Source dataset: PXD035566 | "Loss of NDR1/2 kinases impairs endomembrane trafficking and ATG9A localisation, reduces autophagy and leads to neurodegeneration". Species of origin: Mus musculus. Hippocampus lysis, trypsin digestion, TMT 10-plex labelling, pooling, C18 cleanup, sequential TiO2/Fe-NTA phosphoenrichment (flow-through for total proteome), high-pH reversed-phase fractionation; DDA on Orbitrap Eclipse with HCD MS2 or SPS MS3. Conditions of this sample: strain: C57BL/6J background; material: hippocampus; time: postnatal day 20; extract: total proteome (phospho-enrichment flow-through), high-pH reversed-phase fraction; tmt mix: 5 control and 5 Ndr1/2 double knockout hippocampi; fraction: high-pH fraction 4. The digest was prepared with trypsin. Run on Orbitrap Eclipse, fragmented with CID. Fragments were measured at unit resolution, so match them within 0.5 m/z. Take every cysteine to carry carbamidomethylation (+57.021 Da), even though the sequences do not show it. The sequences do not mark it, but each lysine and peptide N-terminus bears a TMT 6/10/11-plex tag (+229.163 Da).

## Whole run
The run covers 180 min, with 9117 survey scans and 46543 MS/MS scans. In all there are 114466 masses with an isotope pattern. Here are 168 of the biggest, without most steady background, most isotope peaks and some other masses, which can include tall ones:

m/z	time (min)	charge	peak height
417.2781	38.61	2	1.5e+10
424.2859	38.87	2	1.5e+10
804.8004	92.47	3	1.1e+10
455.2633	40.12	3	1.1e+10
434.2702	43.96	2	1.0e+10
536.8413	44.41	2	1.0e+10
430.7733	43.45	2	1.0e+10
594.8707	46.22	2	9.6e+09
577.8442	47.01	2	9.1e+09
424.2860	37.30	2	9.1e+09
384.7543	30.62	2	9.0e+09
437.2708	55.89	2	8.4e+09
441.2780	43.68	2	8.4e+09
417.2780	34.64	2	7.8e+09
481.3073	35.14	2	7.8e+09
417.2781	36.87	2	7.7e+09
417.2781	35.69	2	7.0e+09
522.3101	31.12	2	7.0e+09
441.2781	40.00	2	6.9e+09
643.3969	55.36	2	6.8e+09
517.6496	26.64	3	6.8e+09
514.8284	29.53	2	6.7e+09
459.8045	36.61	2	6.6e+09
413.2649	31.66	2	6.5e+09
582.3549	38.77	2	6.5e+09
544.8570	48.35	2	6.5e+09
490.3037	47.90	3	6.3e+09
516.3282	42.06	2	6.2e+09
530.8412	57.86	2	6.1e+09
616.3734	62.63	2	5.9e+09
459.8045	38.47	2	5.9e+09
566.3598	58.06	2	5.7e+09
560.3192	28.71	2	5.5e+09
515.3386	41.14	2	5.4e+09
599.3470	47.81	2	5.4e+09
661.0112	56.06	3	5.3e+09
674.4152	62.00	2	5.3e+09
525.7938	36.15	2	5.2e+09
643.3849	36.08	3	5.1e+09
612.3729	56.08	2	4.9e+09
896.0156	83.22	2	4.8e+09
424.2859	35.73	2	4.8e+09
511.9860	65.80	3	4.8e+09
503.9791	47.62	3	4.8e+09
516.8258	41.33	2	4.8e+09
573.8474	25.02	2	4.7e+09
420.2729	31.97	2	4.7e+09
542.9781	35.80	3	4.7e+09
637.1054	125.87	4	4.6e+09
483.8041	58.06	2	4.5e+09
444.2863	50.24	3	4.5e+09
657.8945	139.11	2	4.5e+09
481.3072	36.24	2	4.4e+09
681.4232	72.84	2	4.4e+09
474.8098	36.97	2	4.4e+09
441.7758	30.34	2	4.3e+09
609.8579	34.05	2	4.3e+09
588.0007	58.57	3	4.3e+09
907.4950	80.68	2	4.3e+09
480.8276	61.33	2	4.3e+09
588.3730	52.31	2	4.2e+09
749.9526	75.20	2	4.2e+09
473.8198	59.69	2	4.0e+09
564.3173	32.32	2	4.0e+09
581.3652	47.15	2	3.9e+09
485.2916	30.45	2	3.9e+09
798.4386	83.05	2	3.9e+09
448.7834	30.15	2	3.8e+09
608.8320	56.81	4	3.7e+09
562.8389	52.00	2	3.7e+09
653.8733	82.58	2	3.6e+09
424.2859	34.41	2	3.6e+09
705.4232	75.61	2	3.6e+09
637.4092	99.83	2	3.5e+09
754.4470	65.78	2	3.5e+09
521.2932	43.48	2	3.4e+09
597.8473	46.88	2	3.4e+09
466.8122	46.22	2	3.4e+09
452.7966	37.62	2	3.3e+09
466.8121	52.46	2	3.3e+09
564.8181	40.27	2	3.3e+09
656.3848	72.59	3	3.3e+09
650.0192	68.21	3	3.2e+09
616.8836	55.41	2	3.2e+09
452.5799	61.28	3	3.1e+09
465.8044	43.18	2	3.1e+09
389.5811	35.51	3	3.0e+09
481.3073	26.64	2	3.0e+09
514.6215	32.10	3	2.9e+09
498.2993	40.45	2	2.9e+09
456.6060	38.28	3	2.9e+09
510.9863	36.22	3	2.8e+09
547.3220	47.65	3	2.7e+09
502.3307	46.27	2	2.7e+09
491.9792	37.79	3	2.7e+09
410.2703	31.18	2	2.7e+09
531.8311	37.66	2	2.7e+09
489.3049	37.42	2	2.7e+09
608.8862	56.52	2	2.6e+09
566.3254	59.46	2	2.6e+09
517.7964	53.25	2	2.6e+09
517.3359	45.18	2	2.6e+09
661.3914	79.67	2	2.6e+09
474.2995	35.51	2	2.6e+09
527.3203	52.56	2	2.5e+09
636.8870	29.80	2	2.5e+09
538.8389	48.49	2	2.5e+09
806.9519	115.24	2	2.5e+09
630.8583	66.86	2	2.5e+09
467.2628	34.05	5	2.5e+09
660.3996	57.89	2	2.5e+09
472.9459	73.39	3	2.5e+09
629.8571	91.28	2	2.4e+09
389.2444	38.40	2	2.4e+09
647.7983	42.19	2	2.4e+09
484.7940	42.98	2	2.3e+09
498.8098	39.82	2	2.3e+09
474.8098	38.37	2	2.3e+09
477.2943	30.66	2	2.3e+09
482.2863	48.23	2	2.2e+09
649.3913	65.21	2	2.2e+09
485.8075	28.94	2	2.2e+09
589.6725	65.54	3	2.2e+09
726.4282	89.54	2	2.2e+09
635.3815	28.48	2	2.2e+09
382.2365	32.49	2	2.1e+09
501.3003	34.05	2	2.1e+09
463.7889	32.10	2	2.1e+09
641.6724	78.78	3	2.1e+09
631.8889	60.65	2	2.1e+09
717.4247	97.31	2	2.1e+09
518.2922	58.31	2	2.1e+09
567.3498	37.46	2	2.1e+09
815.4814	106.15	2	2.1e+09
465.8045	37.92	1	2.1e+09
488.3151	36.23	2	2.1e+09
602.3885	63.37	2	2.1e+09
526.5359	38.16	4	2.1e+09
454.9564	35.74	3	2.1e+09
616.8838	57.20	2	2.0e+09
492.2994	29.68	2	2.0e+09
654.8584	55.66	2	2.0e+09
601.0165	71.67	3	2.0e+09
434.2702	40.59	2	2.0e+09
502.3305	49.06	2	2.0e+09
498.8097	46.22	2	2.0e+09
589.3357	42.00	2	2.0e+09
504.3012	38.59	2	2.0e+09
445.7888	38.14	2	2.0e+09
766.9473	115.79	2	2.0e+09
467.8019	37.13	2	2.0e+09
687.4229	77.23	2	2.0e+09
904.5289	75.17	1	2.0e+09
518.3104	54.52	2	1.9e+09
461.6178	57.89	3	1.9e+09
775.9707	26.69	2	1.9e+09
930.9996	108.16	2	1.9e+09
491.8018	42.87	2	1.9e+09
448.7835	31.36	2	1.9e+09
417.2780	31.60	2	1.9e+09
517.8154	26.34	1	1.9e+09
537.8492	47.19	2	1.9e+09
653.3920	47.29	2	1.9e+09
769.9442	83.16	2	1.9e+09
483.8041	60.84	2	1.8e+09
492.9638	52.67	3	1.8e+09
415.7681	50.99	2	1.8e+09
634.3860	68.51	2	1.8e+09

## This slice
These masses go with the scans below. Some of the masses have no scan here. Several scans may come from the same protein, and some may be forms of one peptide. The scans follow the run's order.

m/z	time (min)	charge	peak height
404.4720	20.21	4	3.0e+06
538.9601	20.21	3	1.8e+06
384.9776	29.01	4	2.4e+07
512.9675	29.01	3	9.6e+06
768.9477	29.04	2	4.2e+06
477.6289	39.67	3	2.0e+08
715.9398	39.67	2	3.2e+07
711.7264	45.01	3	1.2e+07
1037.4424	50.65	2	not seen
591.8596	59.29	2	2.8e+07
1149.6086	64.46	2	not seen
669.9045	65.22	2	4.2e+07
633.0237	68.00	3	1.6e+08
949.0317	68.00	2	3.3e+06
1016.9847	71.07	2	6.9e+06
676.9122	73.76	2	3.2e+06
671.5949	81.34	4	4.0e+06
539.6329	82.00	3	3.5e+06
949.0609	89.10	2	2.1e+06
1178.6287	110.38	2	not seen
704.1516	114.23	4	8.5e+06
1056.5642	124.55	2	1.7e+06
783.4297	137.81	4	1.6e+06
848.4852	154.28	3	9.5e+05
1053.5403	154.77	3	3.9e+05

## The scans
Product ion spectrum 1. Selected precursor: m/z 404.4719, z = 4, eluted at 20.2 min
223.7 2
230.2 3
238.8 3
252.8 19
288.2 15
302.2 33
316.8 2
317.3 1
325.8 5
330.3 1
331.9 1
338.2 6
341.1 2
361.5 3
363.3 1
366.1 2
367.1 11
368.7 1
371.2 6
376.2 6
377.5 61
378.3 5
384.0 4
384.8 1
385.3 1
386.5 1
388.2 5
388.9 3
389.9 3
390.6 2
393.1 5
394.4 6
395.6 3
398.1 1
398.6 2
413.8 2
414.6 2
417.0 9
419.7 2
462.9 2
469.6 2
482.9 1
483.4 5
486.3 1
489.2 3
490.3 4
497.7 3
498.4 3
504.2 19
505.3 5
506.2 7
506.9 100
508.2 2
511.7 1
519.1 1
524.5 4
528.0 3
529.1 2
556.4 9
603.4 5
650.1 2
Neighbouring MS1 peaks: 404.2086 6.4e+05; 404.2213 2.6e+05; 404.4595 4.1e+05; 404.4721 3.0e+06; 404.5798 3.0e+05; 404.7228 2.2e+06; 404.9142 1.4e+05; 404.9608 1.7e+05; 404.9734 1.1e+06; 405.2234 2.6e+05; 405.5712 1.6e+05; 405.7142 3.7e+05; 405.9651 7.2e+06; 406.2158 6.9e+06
First choice: HHVPQHCNK
Assignment confidence: 0.99
Protein: Dual E2 ubiquitin-conjugating enzyme/E3 ubiquitin-protein ligase BIRC6 (Birc6, O88738)
Labelled peaks: 506.9 -> y6++ | 302.2 -> b3++ | 252.8 -> b2++ | 504.2 -> b2 | 367.1 -> b1 | 417.0 -> y8+++ | 556.4 -> y7++ | 376.2 -> y1 | 603.4 -> b3 | 505.3 -> b2 13C | 490.3 -> y2

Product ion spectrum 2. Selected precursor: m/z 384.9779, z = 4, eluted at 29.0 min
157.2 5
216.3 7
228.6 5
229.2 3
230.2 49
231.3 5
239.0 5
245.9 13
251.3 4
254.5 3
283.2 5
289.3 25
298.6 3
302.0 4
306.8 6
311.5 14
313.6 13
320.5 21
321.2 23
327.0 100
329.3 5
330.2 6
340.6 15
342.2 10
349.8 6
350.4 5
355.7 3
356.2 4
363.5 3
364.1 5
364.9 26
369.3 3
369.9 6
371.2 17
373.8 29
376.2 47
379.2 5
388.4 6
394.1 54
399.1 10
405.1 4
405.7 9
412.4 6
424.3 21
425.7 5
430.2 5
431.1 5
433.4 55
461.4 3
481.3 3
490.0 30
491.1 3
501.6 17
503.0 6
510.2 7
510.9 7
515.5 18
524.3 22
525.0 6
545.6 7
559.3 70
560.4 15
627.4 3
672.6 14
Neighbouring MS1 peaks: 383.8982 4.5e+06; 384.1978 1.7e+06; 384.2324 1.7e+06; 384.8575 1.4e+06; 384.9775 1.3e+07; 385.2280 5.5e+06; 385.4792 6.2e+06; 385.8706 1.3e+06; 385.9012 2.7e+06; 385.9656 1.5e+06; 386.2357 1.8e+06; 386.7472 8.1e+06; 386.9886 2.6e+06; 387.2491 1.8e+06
First choice: VTEIHTHNK
Assignment confidence: 0.99
Protein: Tumor necrosis factor alpha-induced protein 8-like protein 3 (Tnfaip8l3, Q3TBL6)
Labelled peaks: 327.0 -> y6+++ | 559.3 -> b3 | 433.4 -> y5++ | 376.2 -> y1 | 490.0 -> y6++ | 364.9 -> y4++ | 289.3 -> y5+++ | 524.3 -> b7++ | 424.3 -> y5-H2O++ | 515.5 -> b7-H2O++ | 560.4 -> b3 13C | 245.9 -> y2++ | 405.7 -> b5++ | 329.3 -> b1 | 430.2 -> b2 | 627.4 -> y3

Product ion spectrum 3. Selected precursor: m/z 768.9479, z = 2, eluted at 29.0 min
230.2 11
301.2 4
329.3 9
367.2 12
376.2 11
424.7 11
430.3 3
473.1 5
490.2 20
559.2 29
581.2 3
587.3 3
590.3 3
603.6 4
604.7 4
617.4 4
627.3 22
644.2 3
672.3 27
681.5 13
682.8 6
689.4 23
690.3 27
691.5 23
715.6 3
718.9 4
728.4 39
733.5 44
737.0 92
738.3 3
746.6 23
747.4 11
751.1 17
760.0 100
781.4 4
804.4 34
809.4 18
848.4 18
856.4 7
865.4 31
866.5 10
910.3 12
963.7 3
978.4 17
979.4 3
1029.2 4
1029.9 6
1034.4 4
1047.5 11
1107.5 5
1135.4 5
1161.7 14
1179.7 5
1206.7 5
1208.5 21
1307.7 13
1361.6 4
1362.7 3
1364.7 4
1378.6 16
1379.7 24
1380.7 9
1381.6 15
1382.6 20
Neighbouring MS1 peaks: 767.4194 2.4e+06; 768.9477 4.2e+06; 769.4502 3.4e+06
The same neutral mass as scan 2, at another charge and at about the same time. Recurring here: scan 2's b1, b2, b3, y1 and y3.
First choice: VTEIHTHNK
Assignment confidence: 0.99
Protein: Tumor necrosis factor alpha-induced protein 8-like protein 3 (Tnfaip8l3, Q3TBL6)
Labelled peaks: 760.0 -> prec-H2O++ | 728.4 -> y4 | 865.4 -> y5 | 559.2 -> b3 | 672.3 -> b4 | 627.3 -> y3 | 1208.5 -> y8 | 490.2 -> y2 | 809.4 -> b5 | 848.4 -> y5-NH3 | 978.4 -> y6 | 1047.5 -> b7 | 376.2 -> y1 | 866.5 -> y5 13C | 329.3 -> b1 | 1107.5 -> y7 | 473.1 -> y2-NH3 | 604.7 -> y8++ | 781.4 -> a5 | 301.2 -> a1 | 644.2 -> a4 | 430.3 -> b2 | 581.2 -> b8++ | 979.4 -> y6 13C

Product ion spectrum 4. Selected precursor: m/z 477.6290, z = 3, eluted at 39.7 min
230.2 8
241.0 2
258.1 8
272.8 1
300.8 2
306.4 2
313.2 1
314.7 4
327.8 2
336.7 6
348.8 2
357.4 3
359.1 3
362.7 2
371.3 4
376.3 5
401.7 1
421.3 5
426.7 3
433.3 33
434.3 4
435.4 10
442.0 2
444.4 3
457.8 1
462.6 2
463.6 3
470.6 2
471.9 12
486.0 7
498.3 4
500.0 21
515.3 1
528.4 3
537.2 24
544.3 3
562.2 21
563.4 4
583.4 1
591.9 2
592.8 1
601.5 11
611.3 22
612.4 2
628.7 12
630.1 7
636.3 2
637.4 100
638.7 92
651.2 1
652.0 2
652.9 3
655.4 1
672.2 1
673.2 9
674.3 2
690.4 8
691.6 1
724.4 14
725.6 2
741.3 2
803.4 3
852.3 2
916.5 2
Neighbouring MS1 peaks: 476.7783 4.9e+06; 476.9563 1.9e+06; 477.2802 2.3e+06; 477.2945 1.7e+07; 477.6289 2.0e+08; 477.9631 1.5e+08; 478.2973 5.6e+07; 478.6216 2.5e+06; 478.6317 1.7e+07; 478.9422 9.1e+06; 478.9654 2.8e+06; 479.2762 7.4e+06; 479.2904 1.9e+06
First choice: ERLIQEGK
Assignment confidence: 0.99
Protein: NADH dehydrogenase [ubiquinone] 1 beta subcomplex subunit 4 (Ndufb4, Q9CQC7)
Labelled peaks: 433.3 -> y2 | 537.2 -> y7++ | 611.3 -> b3-NH3 | 500.0 -> b6++ | 562.2 -> y3 | 724.4 -> b4-NH3 | 471.9 -> prec-H2O+++ | 435.4 -> b5++ | 690.4 -> y4 | 376.3 -> y1 | 434.3 -> y2 13C | 498.3 -> b2-NH3 | 563.4 -> y3 13C | 314.7 -> b3++ | 371.3 -> b4++ | 803.4 -> y5 | 612.4 -> b3-NH3 13C | 725.6 -> b4-NH3 13C

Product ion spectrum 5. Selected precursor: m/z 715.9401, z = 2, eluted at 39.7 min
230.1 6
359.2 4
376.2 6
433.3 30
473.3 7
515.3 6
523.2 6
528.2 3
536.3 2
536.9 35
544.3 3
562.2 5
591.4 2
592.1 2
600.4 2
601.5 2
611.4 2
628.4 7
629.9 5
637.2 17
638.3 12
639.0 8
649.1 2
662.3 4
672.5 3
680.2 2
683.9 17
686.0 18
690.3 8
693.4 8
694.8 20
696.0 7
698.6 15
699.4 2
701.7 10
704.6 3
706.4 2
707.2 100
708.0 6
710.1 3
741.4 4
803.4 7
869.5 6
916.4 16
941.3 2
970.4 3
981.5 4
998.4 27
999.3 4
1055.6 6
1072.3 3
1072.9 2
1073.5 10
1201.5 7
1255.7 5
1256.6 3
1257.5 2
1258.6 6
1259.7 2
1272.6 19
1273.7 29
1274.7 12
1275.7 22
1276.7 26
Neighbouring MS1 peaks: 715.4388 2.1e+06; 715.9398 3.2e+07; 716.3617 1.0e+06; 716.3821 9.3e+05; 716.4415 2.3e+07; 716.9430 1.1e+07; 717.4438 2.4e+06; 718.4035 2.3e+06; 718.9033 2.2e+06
Same neutral mass as scan 4, in a different charge state and at about the same time. Shared peaks include scan 4's y1, y2, y3, y4, y5 and y7++.
First choice: ERLIQEGK
Assignment confidence: 0.99
Protein: NADH dehydrogenase [ubiquinone] 1 beta subcomplex subunit 4 (Ndufb4, Q9CQC7)
Labelled peaks: 707.2 -> prec-H2O++ | 536.9 -> y7++ | 433.3 -> y2 | 998.4 -> b6 | 916.4 -> y6 | 690.3 -> y4 | 803.4 -> y5 | 628.4 -> b3 | 515.3 -> b2 | 376.2 -> y1 | 869.5 -> b5 | 562.2 -> y3 | 999.3 -> b6 13C | 741.4 -> b4 | 981.5 -> b6-NH3 | 544.3 -> y3-H2O | 611.4 -> b3-NH3 | 600.4 -> a3

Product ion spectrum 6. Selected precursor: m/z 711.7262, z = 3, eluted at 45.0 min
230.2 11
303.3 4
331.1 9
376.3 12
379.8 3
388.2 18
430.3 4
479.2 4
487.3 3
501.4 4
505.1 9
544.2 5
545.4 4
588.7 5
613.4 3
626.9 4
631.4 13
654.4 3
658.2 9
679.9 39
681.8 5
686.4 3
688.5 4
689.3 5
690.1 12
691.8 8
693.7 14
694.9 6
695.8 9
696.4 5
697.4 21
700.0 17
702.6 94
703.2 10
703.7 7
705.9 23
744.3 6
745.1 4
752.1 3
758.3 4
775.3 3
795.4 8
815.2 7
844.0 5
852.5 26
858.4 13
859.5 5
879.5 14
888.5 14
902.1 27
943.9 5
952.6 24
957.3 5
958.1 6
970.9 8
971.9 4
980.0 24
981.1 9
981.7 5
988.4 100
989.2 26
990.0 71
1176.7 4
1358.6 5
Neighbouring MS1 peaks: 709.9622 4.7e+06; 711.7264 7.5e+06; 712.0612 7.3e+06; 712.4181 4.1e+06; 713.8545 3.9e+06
First choice: TVNSLNVSANENREK
Assignment confidence: 0.99
Protein: a variant or close relative of CD166 antigen (Alcam, Q61490)
Labelled peaks: 679.9 -> b11++ | 902.1 -> y14++ | 852.5 -> y13++ | 705.9 -> prec-H2O+++ | 388.2 -> y4++ | 879.5 -> b14++ | 631.4 -> b4 | 858.4 -> b6 | 376.3 -> y1 | 505.1 -> y2 | 331.1 -> b1 | 695.8 -> y10++ | 795.4 -> y12++ | 815.2 -> b13++ | 744.3 -> b5 | 544.2 -> b3 | 1358.6 -> b11 | 859.5 -> b6 13C | 479.2 -> b7++ | 1176.7 -> y8 | 758.3 -> y4-NH3 | 430.3 -> b2 | 303.3 -> a1 | 686.4 -> y10-H2O++ | 752.1 -> y11++ | 775.3 -> y4 | 613.4 -> b4-H2O | 487.3 -> y2-H2O

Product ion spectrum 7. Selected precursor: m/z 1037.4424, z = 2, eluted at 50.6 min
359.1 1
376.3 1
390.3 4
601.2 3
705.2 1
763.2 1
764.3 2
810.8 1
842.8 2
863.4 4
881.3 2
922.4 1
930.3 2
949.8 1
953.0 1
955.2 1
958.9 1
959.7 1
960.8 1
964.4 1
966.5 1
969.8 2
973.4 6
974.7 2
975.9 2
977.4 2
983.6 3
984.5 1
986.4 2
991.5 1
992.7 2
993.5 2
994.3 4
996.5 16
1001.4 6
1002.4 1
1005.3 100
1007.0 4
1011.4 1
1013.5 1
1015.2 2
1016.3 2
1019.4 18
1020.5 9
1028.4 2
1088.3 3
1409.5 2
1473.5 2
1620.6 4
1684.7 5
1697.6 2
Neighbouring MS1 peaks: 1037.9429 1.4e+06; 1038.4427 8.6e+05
First choice: CPNPTCENM[+15.9949]NFSW[+15.9949]R
Assignment confidence: 0.40
Runners-up: something else [0.60]
Protein: RNA-binding protein FUS (Fus, P56959), if the peptide is right
Labelled peaks: 1684.7 -> y13 | 390.3 -> b1 | 1088.3 -> b7 | 601.2 -> b3

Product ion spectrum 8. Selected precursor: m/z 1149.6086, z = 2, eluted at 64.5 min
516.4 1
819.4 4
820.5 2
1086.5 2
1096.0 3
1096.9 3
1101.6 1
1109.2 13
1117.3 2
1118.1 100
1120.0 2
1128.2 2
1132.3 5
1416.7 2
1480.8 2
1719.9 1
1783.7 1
First choice: TGQPM[+15.9949]INLYTDRETGK
Assignment confidence: 0.60
Runners-up: something else [0.40]
Protein: RNA-binding protein FUS (Fus, P56959), if the peptide is right
Labelled peaks: 819.4 -> y5 | 820.5 -> y5 13C

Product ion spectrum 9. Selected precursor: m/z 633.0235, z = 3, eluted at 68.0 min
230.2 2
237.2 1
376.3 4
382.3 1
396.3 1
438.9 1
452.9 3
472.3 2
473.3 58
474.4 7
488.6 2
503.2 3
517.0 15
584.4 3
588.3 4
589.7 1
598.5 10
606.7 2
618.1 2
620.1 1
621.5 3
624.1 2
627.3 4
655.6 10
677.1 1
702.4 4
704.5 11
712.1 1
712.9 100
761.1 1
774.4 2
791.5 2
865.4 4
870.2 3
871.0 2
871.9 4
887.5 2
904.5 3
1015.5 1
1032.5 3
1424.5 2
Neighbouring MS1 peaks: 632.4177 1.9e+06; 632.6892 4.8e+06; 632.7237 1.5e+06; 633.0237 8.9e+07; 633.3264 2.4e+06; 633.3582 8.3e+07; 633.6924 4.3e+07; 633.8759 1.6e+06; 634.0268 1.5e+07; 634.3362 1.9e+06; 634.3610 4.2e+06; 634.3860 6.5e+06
First choice: REYLLQYNDPK
Assignment confidence: 0.99
Protein: NADH dehydrogenase [ubiquinone] 1 beta subcomplex subunit 4 (Ndufb4, Q9CQC7)
Labelled peaks: 712.9 -> b9++ | 473.3 -> y2 | 517.0 -> b6++ | 655.6 -> b8++ | 598.5 -> b7++ | 474.4 -> y2 13C | 627.3 -> prec-H2O+++ | 865.4 -> y5 | 702.4 -> y4 | 376.3 -> y1 | 588.3 -> y3 | 1032.5 -> b6 | 904.5 -> b5 | 452.9 -> b5++ | 774.4 -> b4-NH3

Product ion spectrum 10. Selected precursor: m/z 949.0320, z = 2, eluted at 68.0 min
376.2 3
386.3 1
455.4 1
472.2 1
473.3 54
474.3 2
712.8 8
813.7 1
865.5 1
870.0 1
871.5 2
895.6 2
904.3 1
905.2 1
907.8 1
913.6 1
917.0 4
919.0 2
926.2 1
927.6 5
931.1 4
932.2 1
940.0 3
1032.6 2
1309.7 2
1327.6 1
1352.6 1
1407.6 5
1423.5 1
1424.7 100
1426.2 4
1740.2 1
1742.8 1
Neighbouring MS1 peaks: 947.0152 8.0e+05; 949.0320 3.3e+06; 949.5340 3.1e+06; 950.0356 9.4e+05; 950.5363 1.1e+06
Same neutral mass as scan 9, at another charge and at about the same time. The peaks in common include scan 9's b6, b9++, y1 and y2.
First choice: REYLLQYNDPK
Assignment confidence: 0.99
Protein: NADH dehydrogenase [ubiquinone] 1 beta subcomplex subunit 4 (Ndufb4, Q9CQC7)
Labelled peaks: 1424.7 -> b9 | 473.3 -> y2 | 712.8 -> b9++ | 1407.6 -> b9-NH3 | 940.0 -> prec-H2O++ | 376.2 -> y1 | 474.3 -> y2 13C | 1032.6 -> b6 | 1309.7 -> b8 | 386.3 -> b1

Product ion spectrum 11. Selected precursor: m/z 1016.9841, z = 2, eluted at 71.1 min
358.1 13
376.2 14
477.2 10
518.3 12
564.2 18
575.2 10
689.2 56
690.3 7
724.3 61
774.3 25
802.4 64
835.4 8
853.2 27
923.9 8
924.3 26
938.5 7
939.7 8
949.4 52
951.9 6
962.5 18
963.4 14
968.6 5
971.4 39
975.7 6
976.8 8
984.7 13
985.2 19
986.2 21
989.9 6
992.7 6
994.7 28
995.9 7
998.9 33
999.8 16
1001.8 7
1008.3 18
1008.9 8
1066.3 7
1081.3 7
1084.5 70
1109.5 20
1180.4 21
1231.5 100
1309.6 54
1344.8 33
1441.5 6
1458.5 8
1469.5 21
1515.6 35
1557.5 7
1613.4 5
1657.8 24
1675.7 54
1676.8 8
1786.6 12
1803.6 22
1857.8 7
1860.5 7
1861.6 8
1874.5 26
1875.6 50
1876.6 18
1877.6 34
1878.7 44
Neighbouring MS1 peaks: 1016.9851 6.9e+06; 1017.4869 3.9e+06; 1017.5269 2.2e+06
First choice: QCGNIFCAECSTK
Assignment confidence: 0.99
Protein: Early endosome antigen 1 (Eea1, Q8BL66)
Labelled peaks: 1231.5 -> y8 | 1084.5 -> y7 | 802.4 -> b5 | 724.3 -> y4 | 689.2 -> b4 | 1675.7 -> y12 | 1309.6 -> b9 | 949.4 -> b6 | 1515.6 -> y11 | 1344.8 -> y9 | 853.2 -> y5 | 924.3 -> y6 | 774.3 -> a5 | 1657.8 -> b12 | 1469.5 -> b10 | 1180.4 -> b8 | 1109.5 -> b7 | 564.2 -> y3 | 376.2 -> y1 | 358.1 -> b1 | 518.3 -> b2 | 575.2 -> b3 | 477.2 -> y2 | 835.4 -> y5-H2O | 1008.9 -> prec-NH3++ | 1676.8 -> y12 13C | 1458.5 -> y10 | 1066.3 -> y7-H2O | 690.3 -> b4 13C

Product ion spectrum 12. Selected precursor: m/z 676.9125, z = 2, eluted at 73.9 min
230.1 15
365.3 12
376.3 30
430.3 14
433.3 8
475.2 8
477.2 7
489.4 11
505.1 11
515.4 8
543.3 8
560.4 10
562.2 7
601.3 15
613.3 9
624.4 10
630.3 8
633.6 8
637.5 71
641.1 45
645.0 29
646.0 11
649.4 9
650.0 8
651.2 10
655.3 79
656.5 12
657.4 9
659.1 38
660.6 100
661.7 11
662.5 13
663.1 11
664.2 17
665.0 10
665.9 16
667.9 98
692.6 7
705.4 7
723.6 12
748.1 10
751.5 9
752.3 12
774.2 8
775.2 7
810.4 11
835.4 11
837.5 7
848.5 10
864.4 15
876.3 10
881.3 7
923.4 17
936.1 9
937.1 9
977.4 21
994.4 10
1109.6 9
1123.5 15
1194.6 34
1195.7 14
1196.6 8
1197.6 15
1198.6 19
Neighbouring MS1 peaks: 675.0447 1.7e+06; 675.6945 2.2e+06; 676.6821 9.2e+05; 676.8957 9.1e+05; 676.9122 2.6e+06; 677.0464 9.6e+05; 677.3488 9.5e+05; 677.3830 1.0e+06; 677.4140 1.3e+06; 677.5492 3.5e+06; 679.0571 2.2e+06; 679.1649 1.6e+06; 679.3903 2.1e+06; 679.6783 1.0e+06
First choice: EAITFSVK
Assignment confidence: 0.45
Runners-up: EAIATYVK [0.20]; something else [0.35]
Different peptides fit this precursor.
Protein: GRB2-associated and regulator of MAPK protein 2 (Garem2, Q6PAJ3), if the peptide is right
Labelled peaks (best match): 667.9 -> prec-H2O++ | 376.3 -> y1 | 977.4 -> b7 | 923.4 -> y6 | 430.3 -> b2 | 810.4 -> y5 | 994.4 -> y7 | 543.3 -> b3 | 475.2 -> y2 | 515.4 -> a3 | 562.2 -> y3

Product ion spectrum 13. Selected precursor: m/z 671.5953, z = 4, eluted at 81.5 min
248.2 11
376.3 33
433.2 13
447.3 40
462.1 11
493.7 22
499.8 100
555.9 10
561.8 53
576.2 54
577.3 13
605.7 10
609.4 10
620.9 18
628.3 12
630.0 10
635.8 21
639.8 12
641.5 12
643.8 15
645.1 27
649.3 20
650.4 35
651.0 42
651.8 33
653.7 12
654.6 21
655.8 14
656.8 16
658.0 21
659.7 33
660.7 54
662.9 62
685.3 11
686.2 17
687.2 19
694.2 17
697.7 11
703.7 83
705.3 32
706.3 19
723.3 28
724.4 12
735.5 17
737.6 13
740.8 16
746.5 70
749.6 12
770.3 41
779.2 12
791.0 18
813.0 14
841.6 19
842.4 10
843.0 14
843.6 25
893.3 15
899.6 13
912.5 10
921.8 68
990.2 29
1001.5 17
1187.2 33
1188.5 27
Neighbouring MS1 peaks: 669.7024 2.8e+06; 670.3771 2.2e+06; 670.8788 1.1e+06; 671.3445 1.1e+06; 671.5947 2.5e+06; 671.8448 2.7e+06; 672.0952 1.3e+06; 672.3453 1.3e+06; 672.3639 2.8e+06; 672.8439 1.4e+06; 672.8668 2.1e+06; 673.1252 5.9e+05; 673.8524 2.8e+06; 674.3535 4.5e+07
First choice: unknown

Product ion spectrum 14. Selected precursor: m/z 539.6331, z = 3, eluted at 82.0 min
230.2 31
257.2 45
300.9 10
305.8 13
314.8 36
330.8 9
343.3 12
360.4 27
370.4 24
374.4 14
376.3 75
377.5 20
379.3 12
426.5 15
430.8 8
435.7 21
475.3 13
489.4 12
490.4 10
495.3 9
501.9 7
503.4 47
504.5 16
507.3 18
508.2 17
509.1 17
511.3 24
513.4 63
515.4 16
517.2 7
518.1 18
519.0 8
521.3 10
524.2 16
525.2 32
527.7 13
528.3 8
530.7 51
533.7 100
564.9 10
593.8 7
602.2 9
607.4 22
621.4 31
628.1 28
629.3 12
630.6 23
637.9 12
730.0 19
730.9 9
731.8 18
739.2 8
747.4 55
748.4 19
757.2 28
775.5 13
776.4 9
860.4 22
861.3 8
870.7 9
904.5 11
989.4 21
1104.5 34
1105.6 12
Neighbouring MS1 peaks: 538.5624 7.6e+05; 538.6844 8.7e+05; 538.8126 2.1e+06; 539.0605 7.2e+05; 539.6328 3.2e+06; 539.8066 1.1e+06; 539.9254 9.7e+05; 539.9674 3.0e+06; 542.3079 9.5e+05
First choice: LCPFLEDHK
Assignment confidence: 0.99
Protein: Dual E2 ubiquitin-conjugating enzyme/E3 ubiquitin-protein ligase BIRC6 (Birc6, O88738)
Labelled peaks: 533.7 -> prec-H2O+++ | 376.3 -> y1 | 513.4 -> y2 | 747.4 -> b4 | 503.4 -> b2 | 257.2 -> y2++ | 314.8 -> y3++ | 1104.5 -> b7 | 621.4 -> b8++ | 757.2 -> y4 | 628.1 -> y3 | 860.4 -> b5 | 989.4 -> b6 | 435.7 -> y5++ | 748.4 -> b4 13C | 509.1 -> y6++ | 504.5 -> b2 13C | 374.4 -> b4++ | 475.3 -> a2 | 637.9 -> y8++ | 1105.6 -> b7 13C | 343.3 -> b1 | 379.3 -> y4++ | 495.3 -> b6++ or y2-H2O | 430.8 -> b5++ | 861.3 -> b5 13C | 739.2 -> y4-H2O

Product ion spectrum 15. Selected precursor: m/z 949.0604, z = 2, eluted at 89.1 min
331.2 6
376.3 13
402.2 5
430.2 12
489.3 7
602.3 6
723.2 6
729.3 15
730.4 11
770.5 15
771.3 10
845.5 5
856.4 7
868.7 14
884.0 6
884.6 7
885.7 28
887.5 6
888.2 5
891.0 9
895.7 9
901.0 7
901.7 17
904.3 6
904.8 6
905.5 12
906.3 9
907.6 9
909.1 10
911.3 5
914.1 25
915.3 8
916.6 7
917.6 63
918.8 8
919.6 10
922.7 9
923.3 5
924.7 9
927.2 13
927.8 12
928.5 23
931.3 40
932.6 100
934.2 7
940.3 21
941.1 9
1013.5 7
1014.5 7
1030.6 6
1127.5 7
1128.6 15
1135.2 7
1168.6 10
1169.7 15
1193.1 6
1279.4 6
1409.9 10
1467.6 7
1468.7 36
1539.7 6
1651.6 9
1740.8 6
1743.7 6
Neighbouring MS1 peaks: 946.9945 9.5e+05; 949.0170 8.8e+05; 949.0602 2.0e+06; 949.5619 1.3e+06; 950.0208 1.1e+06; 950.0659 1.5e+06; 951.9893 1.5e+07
First choice: TVPSDNAVNPAILK
Assignment confidence: 0.99
Protein: Gamma-aminobutyric acid type B receptor subunit 2 (Gabbr2, Q80T41)
Labelled peaks: 729.3 -> b5 | 770.5 -> y5 | 376.3 -> y1 | 430.2 -> b2 | 1168.6 -> y9 | 1467.6 -> y12 | 1127.5 -> b9 | 489.3 -> y2 | 1013.5 -> b8 | 884.6 -> y6 | 602.3 -> y3 | 331.2 -> b1 | 402.2 -> a2

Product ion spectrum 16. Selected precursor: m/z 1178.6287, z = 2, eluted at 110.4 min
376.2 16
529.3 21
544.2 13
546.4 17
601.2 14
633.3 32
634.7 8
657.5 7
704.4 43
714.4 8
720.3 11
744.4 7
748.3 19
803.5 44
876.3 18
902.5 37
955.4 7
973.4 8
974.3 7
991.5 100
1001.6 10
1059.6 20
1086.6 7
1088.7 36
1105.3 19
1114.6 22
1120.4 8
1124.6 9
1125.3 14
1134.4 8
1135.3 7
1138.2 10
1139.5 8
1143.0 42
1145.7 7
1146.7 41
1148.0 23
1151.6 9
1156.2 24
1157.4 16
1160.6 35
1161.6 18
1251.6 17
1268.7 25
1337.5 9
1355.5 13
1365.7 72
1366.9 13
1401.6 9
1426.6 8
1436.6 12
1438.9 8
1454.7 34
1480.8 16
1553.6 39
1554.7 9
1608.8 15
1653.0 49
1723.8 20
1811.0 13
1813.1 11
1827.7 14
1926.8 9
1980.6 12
First choice: AENGFQDNYSVVVASGLK
Assignment confidence: 0.99
Protein: Dual E2 ubiquitin-conjugating enzyme/E3 ubiquitin-protein ligase BIRC6 (Birc6, O88738)
Labelled peaks: 991.5 -> b7 | 1365.7 -> y11 | 1653.0 -> b13 | 803.5 -> y6 | 704.4 -> y5 | 1553.6 -> b12 | 902.5 -> y7 | 1088.7 -> y9 | 1454.7 -> b11 | 633.3 -> y4 | 1268.7 -> b9 | 529.3 -> y3-NH3 | 1723.8 -> b14 | 1105.3 -> b8 | 748.3 -> b5 | 876.3 -> b6 | 1251.6 -> y10 | 546.4 -> y3 | 376.2 -> y1 | 1480.8 -> y12 | 1608.8 -> y13 | 601.2 -> b4 | 1355.5 -> b10 | 1366.9 -> y11 13C | 1811.0 -> b15 | 544.2 -> b3 | 1436.6 -> b11-H2O | 720.3 -> a5 | 1813.1 -> y15 | 1001.6 -> y8 | 1554.7 -> b12 13C | 1926.8 -> y16 | 1337.5 -> b10-H2O | 1426.6 -> a11 | 973.4 -> b7-H2O

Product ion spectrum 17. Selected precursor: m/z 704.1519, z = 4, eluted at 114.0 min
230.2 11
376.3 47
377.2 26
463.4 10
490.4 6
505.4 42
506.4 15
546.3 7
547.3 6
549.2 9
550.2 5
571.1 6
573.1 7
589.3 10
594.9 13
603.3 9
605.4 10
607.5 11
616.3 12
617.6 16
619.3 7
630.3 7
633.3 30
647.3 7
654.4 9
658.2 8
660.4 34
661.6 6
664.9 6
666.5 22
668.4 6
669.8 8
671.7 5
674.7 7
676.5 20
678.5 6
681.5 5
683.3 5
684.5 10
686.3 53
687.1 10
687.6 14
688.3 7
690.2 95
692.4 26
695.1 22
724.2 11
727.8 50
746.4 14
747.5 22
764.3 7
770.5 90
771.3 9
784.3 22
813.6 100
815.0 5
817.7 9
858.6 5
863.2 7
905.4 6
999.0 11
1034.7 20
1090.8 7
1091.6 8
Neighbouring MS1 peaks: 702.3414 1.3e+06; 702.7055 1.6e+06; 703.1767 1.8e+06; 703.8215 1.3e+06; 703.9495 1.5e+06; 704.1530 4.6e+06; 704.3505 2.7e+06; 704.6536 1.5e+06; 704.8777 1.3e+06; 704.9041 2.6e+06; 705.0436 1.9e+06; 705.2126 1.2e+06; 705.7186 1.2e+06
First choice: RRLEGQVEALSLEASQALQEK
Assignment confidence: 0.85
Runners-up: something else [0.15]
Protein: Golgin subfamily A member 3 (Golga3, P55937)
Labelled peaks: 813.6 -> b20+++ | 690.2 -> b17+++ | 770.5 -> b19+++ | 727.8 -> b18+++ | 376.3 -> y1 | 505.4 -> y2 | 633.3 -> y3 | 784.3 -> b4 | 666.5 -> b16+++ | 1034.7 -> b17++ | 506.4 -> y2 13C | 746.4 -> y4 | 594.9 -> b14+++ | 616.3 -> y3-NH3 | 999.0 -> b16++ | 1091.6 -> b18++

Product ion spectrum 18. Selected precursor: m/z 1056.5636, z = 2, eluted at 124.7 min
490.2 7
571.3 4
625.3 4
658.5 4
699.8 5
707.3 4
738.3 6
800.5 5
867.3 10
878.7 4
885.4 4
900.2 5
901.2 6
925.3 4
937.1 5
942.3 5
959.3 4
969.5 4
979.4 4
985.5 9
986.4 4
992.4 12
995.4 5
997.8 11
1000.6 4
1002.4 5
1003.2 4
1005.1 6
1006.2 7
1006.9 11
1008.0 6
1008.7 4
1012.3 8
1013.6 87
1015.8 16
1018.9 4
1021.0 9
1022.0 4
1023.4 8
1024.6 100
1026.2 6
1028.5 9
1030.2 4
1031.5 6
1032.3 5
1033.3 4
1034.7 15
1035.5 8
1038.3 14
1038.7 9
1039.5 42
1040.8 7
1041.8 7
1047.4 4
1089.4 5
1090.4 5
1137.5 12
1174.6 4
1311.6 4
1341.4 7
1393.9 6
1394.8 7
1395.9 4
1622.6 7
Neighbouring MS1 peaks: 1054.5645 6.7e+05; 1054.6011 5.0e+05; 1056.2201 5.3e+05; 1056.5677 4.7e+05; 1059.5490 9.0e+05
First choice: DILSLGNFTESTDGGK
Assignment confidence: 0.40
Runners-up: something else [0.60]
Protein: Gamma-aminobutyric acid type B receptor subunit 2 (Gabbr2, Q80T41), if the peptide is right
Labelled peaks: 1023.4 -> y8 | 1622.6 -> b13 | 1341.4 -> y11 | 490.2 -> y3 | 1089.4 -> b8 | 942.3 -> b7 | 800.5 -> a6 | 925.3 -> b7-NH3 | 1047.4 -> prec-H2O++ | 571.3 -> b3

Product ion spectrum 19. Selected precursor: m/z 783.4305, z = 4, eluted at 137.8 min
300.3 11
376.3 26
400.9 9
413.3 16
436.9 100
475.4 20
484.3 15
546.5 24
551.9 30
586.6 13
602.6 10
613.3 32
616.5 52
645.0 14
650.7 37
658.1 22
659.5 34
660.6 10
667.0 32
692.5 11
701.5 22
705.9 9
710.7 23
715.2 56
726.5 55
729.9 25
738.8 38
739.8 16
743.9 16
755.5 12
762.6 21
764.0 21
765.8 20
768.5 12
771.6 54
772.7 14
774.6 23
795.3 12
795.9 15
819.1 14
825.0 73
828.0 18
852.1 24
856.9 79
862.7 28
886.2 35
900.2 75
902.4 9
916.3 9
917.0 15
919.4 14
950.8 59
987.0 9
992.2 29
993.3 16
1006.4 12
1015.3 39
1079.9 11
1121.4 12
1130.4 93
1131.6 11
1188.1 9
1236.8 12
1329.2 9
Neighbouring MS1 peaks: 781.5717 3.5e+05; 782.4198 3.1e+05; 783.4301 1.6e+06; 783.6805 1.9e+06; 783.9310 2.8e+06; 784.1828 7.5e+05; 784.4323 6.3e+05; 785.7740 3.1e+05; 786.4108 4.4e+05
First choice: RLEEDTEETSGLLEQLRQDLAVK
Assignment confidence: 0.99
Protein: Golgin subfamily A member 3 (Golga3, P55937)
Labelled peaks: 436.9 -> b5++ | 1130.4 -> y18++ | 856.9 -> y13++ | 900.2 -> y14++ | 825.0 -> b19+++ | 950.8 -> y15++ | 715.2 -> y10++ | 771.6 -> y11++ | 616.5 -> b8++ | 1015.3 -> y16++ | 738.8 -> b11++ | 650.7 -> y9++ | 886.2 -> b21+++ | 659.5 -> y4 | 667.0 -> b9++ | 551.9 -> b7++ | 862.7 -> b20+++ | 376.3 -> y1 | 729.9 -> b11-H2O++ | 852.1 -> b13++ | 546.5 -> y3 | 774.6 -> y5 | 710.7 -> b10++ | 475.4 -> y2 | 828.0 -> y12++ | 743.9 -> b17+++ | 919.4 -> b22+++ | 586.6 -> y8++ | 1236.8 -> b19++ | 1079.9 -> y17++ | 660.6 -> y4 13C | 1188.1 -> y19++ | 902.4 -> y6

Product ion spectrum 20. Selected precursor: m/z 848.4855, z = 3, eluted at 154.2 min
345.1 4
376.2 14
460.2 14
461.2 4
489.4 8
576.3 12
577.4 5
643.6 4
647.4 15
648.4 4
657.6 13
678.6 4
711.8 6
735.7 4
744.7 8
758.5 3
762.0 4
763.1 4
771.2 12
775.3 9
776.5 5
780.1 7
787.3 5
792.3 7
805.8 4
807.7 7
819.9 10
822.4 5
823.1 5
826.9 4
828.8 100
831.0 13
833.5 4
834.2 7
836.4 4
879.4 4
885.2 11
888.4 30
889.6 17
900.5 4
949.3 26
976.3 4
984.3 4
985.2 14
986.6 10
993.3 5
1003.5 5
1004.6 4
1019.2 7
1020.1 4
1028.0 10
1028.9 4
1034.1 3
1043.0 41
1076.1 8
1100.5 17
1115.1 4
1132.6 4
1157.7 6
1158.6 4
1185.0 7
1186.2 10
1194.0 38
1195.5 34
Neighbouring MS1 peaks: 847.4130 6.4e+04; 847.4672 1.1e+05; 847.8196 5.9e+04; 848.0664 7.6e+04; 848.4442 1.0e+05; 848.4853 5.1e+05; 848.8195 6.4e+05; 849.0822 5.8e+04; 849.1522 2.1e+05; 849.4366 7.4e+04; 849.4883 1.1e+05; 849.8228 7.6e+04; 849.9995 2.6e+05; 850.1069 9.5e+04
First choice: DDITLLRQEVQDLQASLK
Assignment confidence: 0.99
Protein: Early endosome antigen 1 (Eea1, Q8BL66)
Labelled peaks: 828.8 -> b12++ | 1043.0 -> y16++ | 888.4 -> y6 | 949.3 -> b14++ | 1100.5 -> y17++ | 889.6 -> y6 13C | 647.4 -> y4 | 460.2 -> b2 | 376.2 -> y1 | 657.6 -> b9++ | 576.3 -> y3 | 771.2 -> b11++ | 885.2 -> b13++ | 819.9 -> b12-NH3++ or b12-H2O++ | 1028.0 -> b16++ | 775.3 -> y5 | 489.4 -> y2 | 776.5 -> y5 13C | 787.3 -> b5 | 822.4 -> y12++ | 1003.5 -> y7 | 577.4 -> y3 13C | 461.2 -> b2 13C | 900.5 -> b6 | 345.1 -> b1

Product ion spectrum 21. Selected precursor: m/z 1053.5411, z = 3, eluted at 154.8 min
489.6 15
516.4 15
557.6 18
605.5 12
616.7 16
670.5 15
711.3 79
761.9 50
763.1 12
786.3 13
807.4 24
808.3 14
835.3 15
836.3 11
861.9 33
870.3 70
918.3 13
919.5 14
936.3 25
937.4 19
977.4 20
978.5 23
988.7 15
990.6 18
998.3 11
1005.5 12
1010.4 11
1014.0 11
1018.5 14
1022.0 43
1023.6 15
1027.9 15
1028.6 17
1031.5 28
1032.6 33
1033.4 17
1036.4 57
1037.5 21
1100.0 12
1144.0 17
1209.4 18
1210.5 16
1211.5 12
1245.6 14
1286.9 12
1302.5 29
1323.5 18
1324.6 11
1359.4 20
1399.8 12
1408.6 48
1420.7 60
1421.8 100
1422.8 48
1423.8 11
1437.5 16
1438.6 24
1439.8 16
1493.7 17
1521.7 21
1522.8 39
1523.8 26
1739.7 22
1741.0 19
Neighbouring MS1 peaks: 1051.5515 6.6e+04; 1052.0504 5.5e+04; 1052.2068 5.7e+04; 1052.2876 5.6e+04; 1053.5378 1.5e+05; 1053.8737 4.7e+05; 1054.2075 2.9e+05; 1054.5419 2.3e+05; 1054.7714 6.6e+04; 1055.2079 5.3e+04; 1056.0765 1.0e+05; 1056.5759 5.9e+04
First choice: FAEEETLCIDSITPCADGIHLLVGLR
Assignment confidence: 0.90
Protein: Dual E2 ubiquitin-conjugating enzyme/E3 ubiquitin-protein ligase BIRC6 (Birc6, O88738)
Labelled peaks: 711.3 -> y13++ | 870.3 -> b13++ | 1420.7 -> y13 | 861.9 -> y16++ | 936.3 -> b6 | 807.4 -> y7 | 1521.7 -> y14 | 977.4 -> y9 | 937.4 -> b6 13C | 1323.5 -> y12 | 1209.4 -> b8 | 1210.5 -> b8 13C | 1437.5 -> b10 | 670.5 -> y6 | 835.3 -> b5 | 808.3 -> y7 13C | 918.3 -> b14++ or b6-H2O | 1324.6 -> y12 13C | 998.3 -> b15++

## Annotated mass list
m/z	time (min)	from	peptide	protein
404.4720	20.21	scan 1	HHVPQHCNK	Birc6
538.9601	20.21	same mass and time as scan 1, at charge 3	HHVPQHCNK	Birc6
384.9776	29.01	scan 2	VTEIHTHNK	Tnfaip8l3
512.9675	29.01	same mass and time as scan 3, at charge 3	VTEIHTHNK	Tnfaip8l3
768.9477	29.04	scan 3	VTEIHTHNK	Tnfaip8l3
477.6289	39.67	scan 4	ERLIQEGK	Ndufb4
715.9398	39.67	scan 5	ERLIQEGK	Ndufb4
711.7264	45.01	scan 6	TVNSLNVSANENREK	a variant or close relative of Alcam
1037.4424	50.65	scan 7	CPNPTCENM[+15.9949]NFSW[+15.9949]R (only a guess)	Fus, if the peptide is right
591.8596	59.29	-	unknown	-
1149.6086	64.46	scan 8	TGQPM[+15.9949]INLYTDRETGK (uncertain)	Fus, if the peptide is right
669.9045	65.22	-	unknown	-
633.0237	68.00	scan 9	REYLLQYNDPK	Ndufb4
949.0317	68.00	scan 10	REYLLQYNDPK	Ndufb4
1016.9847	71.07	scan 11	QCGNIFCAECSTK	Eea1
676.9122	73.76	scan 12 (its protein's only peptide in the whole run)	EAITFSVK (only a guess)	Garem2, if the peptide is right (rests on one peptide)
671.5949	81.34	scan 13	unknown	-
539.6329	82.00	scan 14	LCPFLEDHK	Birc6
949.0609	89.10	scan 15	TVPSDNAVNPAILK	Gabbr2
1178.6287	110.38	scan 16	AENGFQDNYSVVVASGLK	Birc6
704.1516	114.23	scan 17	RRLEGQVEALSLEASQALQEK	Golga3
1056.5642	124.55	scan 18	DILSLGNFTESTDGGK (only a guess)	Gabbr2, if the peptide is right
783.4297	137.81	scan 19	RLEEDTEETSGLLEQLRQDLAVK	Golga3
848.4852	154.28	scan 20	DDITLLRQEVQDLQASLK	Eea1
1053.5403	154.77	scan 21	FAEEETLCIDSITPCADGIHLLVGLR	Birc6

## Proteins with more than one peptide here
- Scans 1, 14, 16 and 21: 4 peptides of Dual E2 ubiquitin-conjugating enzyme/E3 ubiquitin-protein ligase BIRC6 (Birc6, O88738). These scans cover residues 728-753, 1174-1182, 3690-3698 and 3927-3944 of its 4882 residues.
- Scans 4, 5, 9 and 10: 2 peptides of NADH dehydrogenase [ubiquinone] 1 beta subcomplex subunit 4 (Ndufb4, Q9CQC7). These scans cover residues 45-55 and 113-120 of its 129 residues.
- Scans 11 and 20: 2 peptides of Early endosome antigen 1 (Eea1, Q8BL66). These scans cover residues 83-100 and 1376-1388 of its 1411 residues.
- Scans 17 and 19: 2 peptides of Golgin subfamily A member 3 (Golga3, P55937). These scans cover residues 411-431 and 794-816 of its 1487 residues.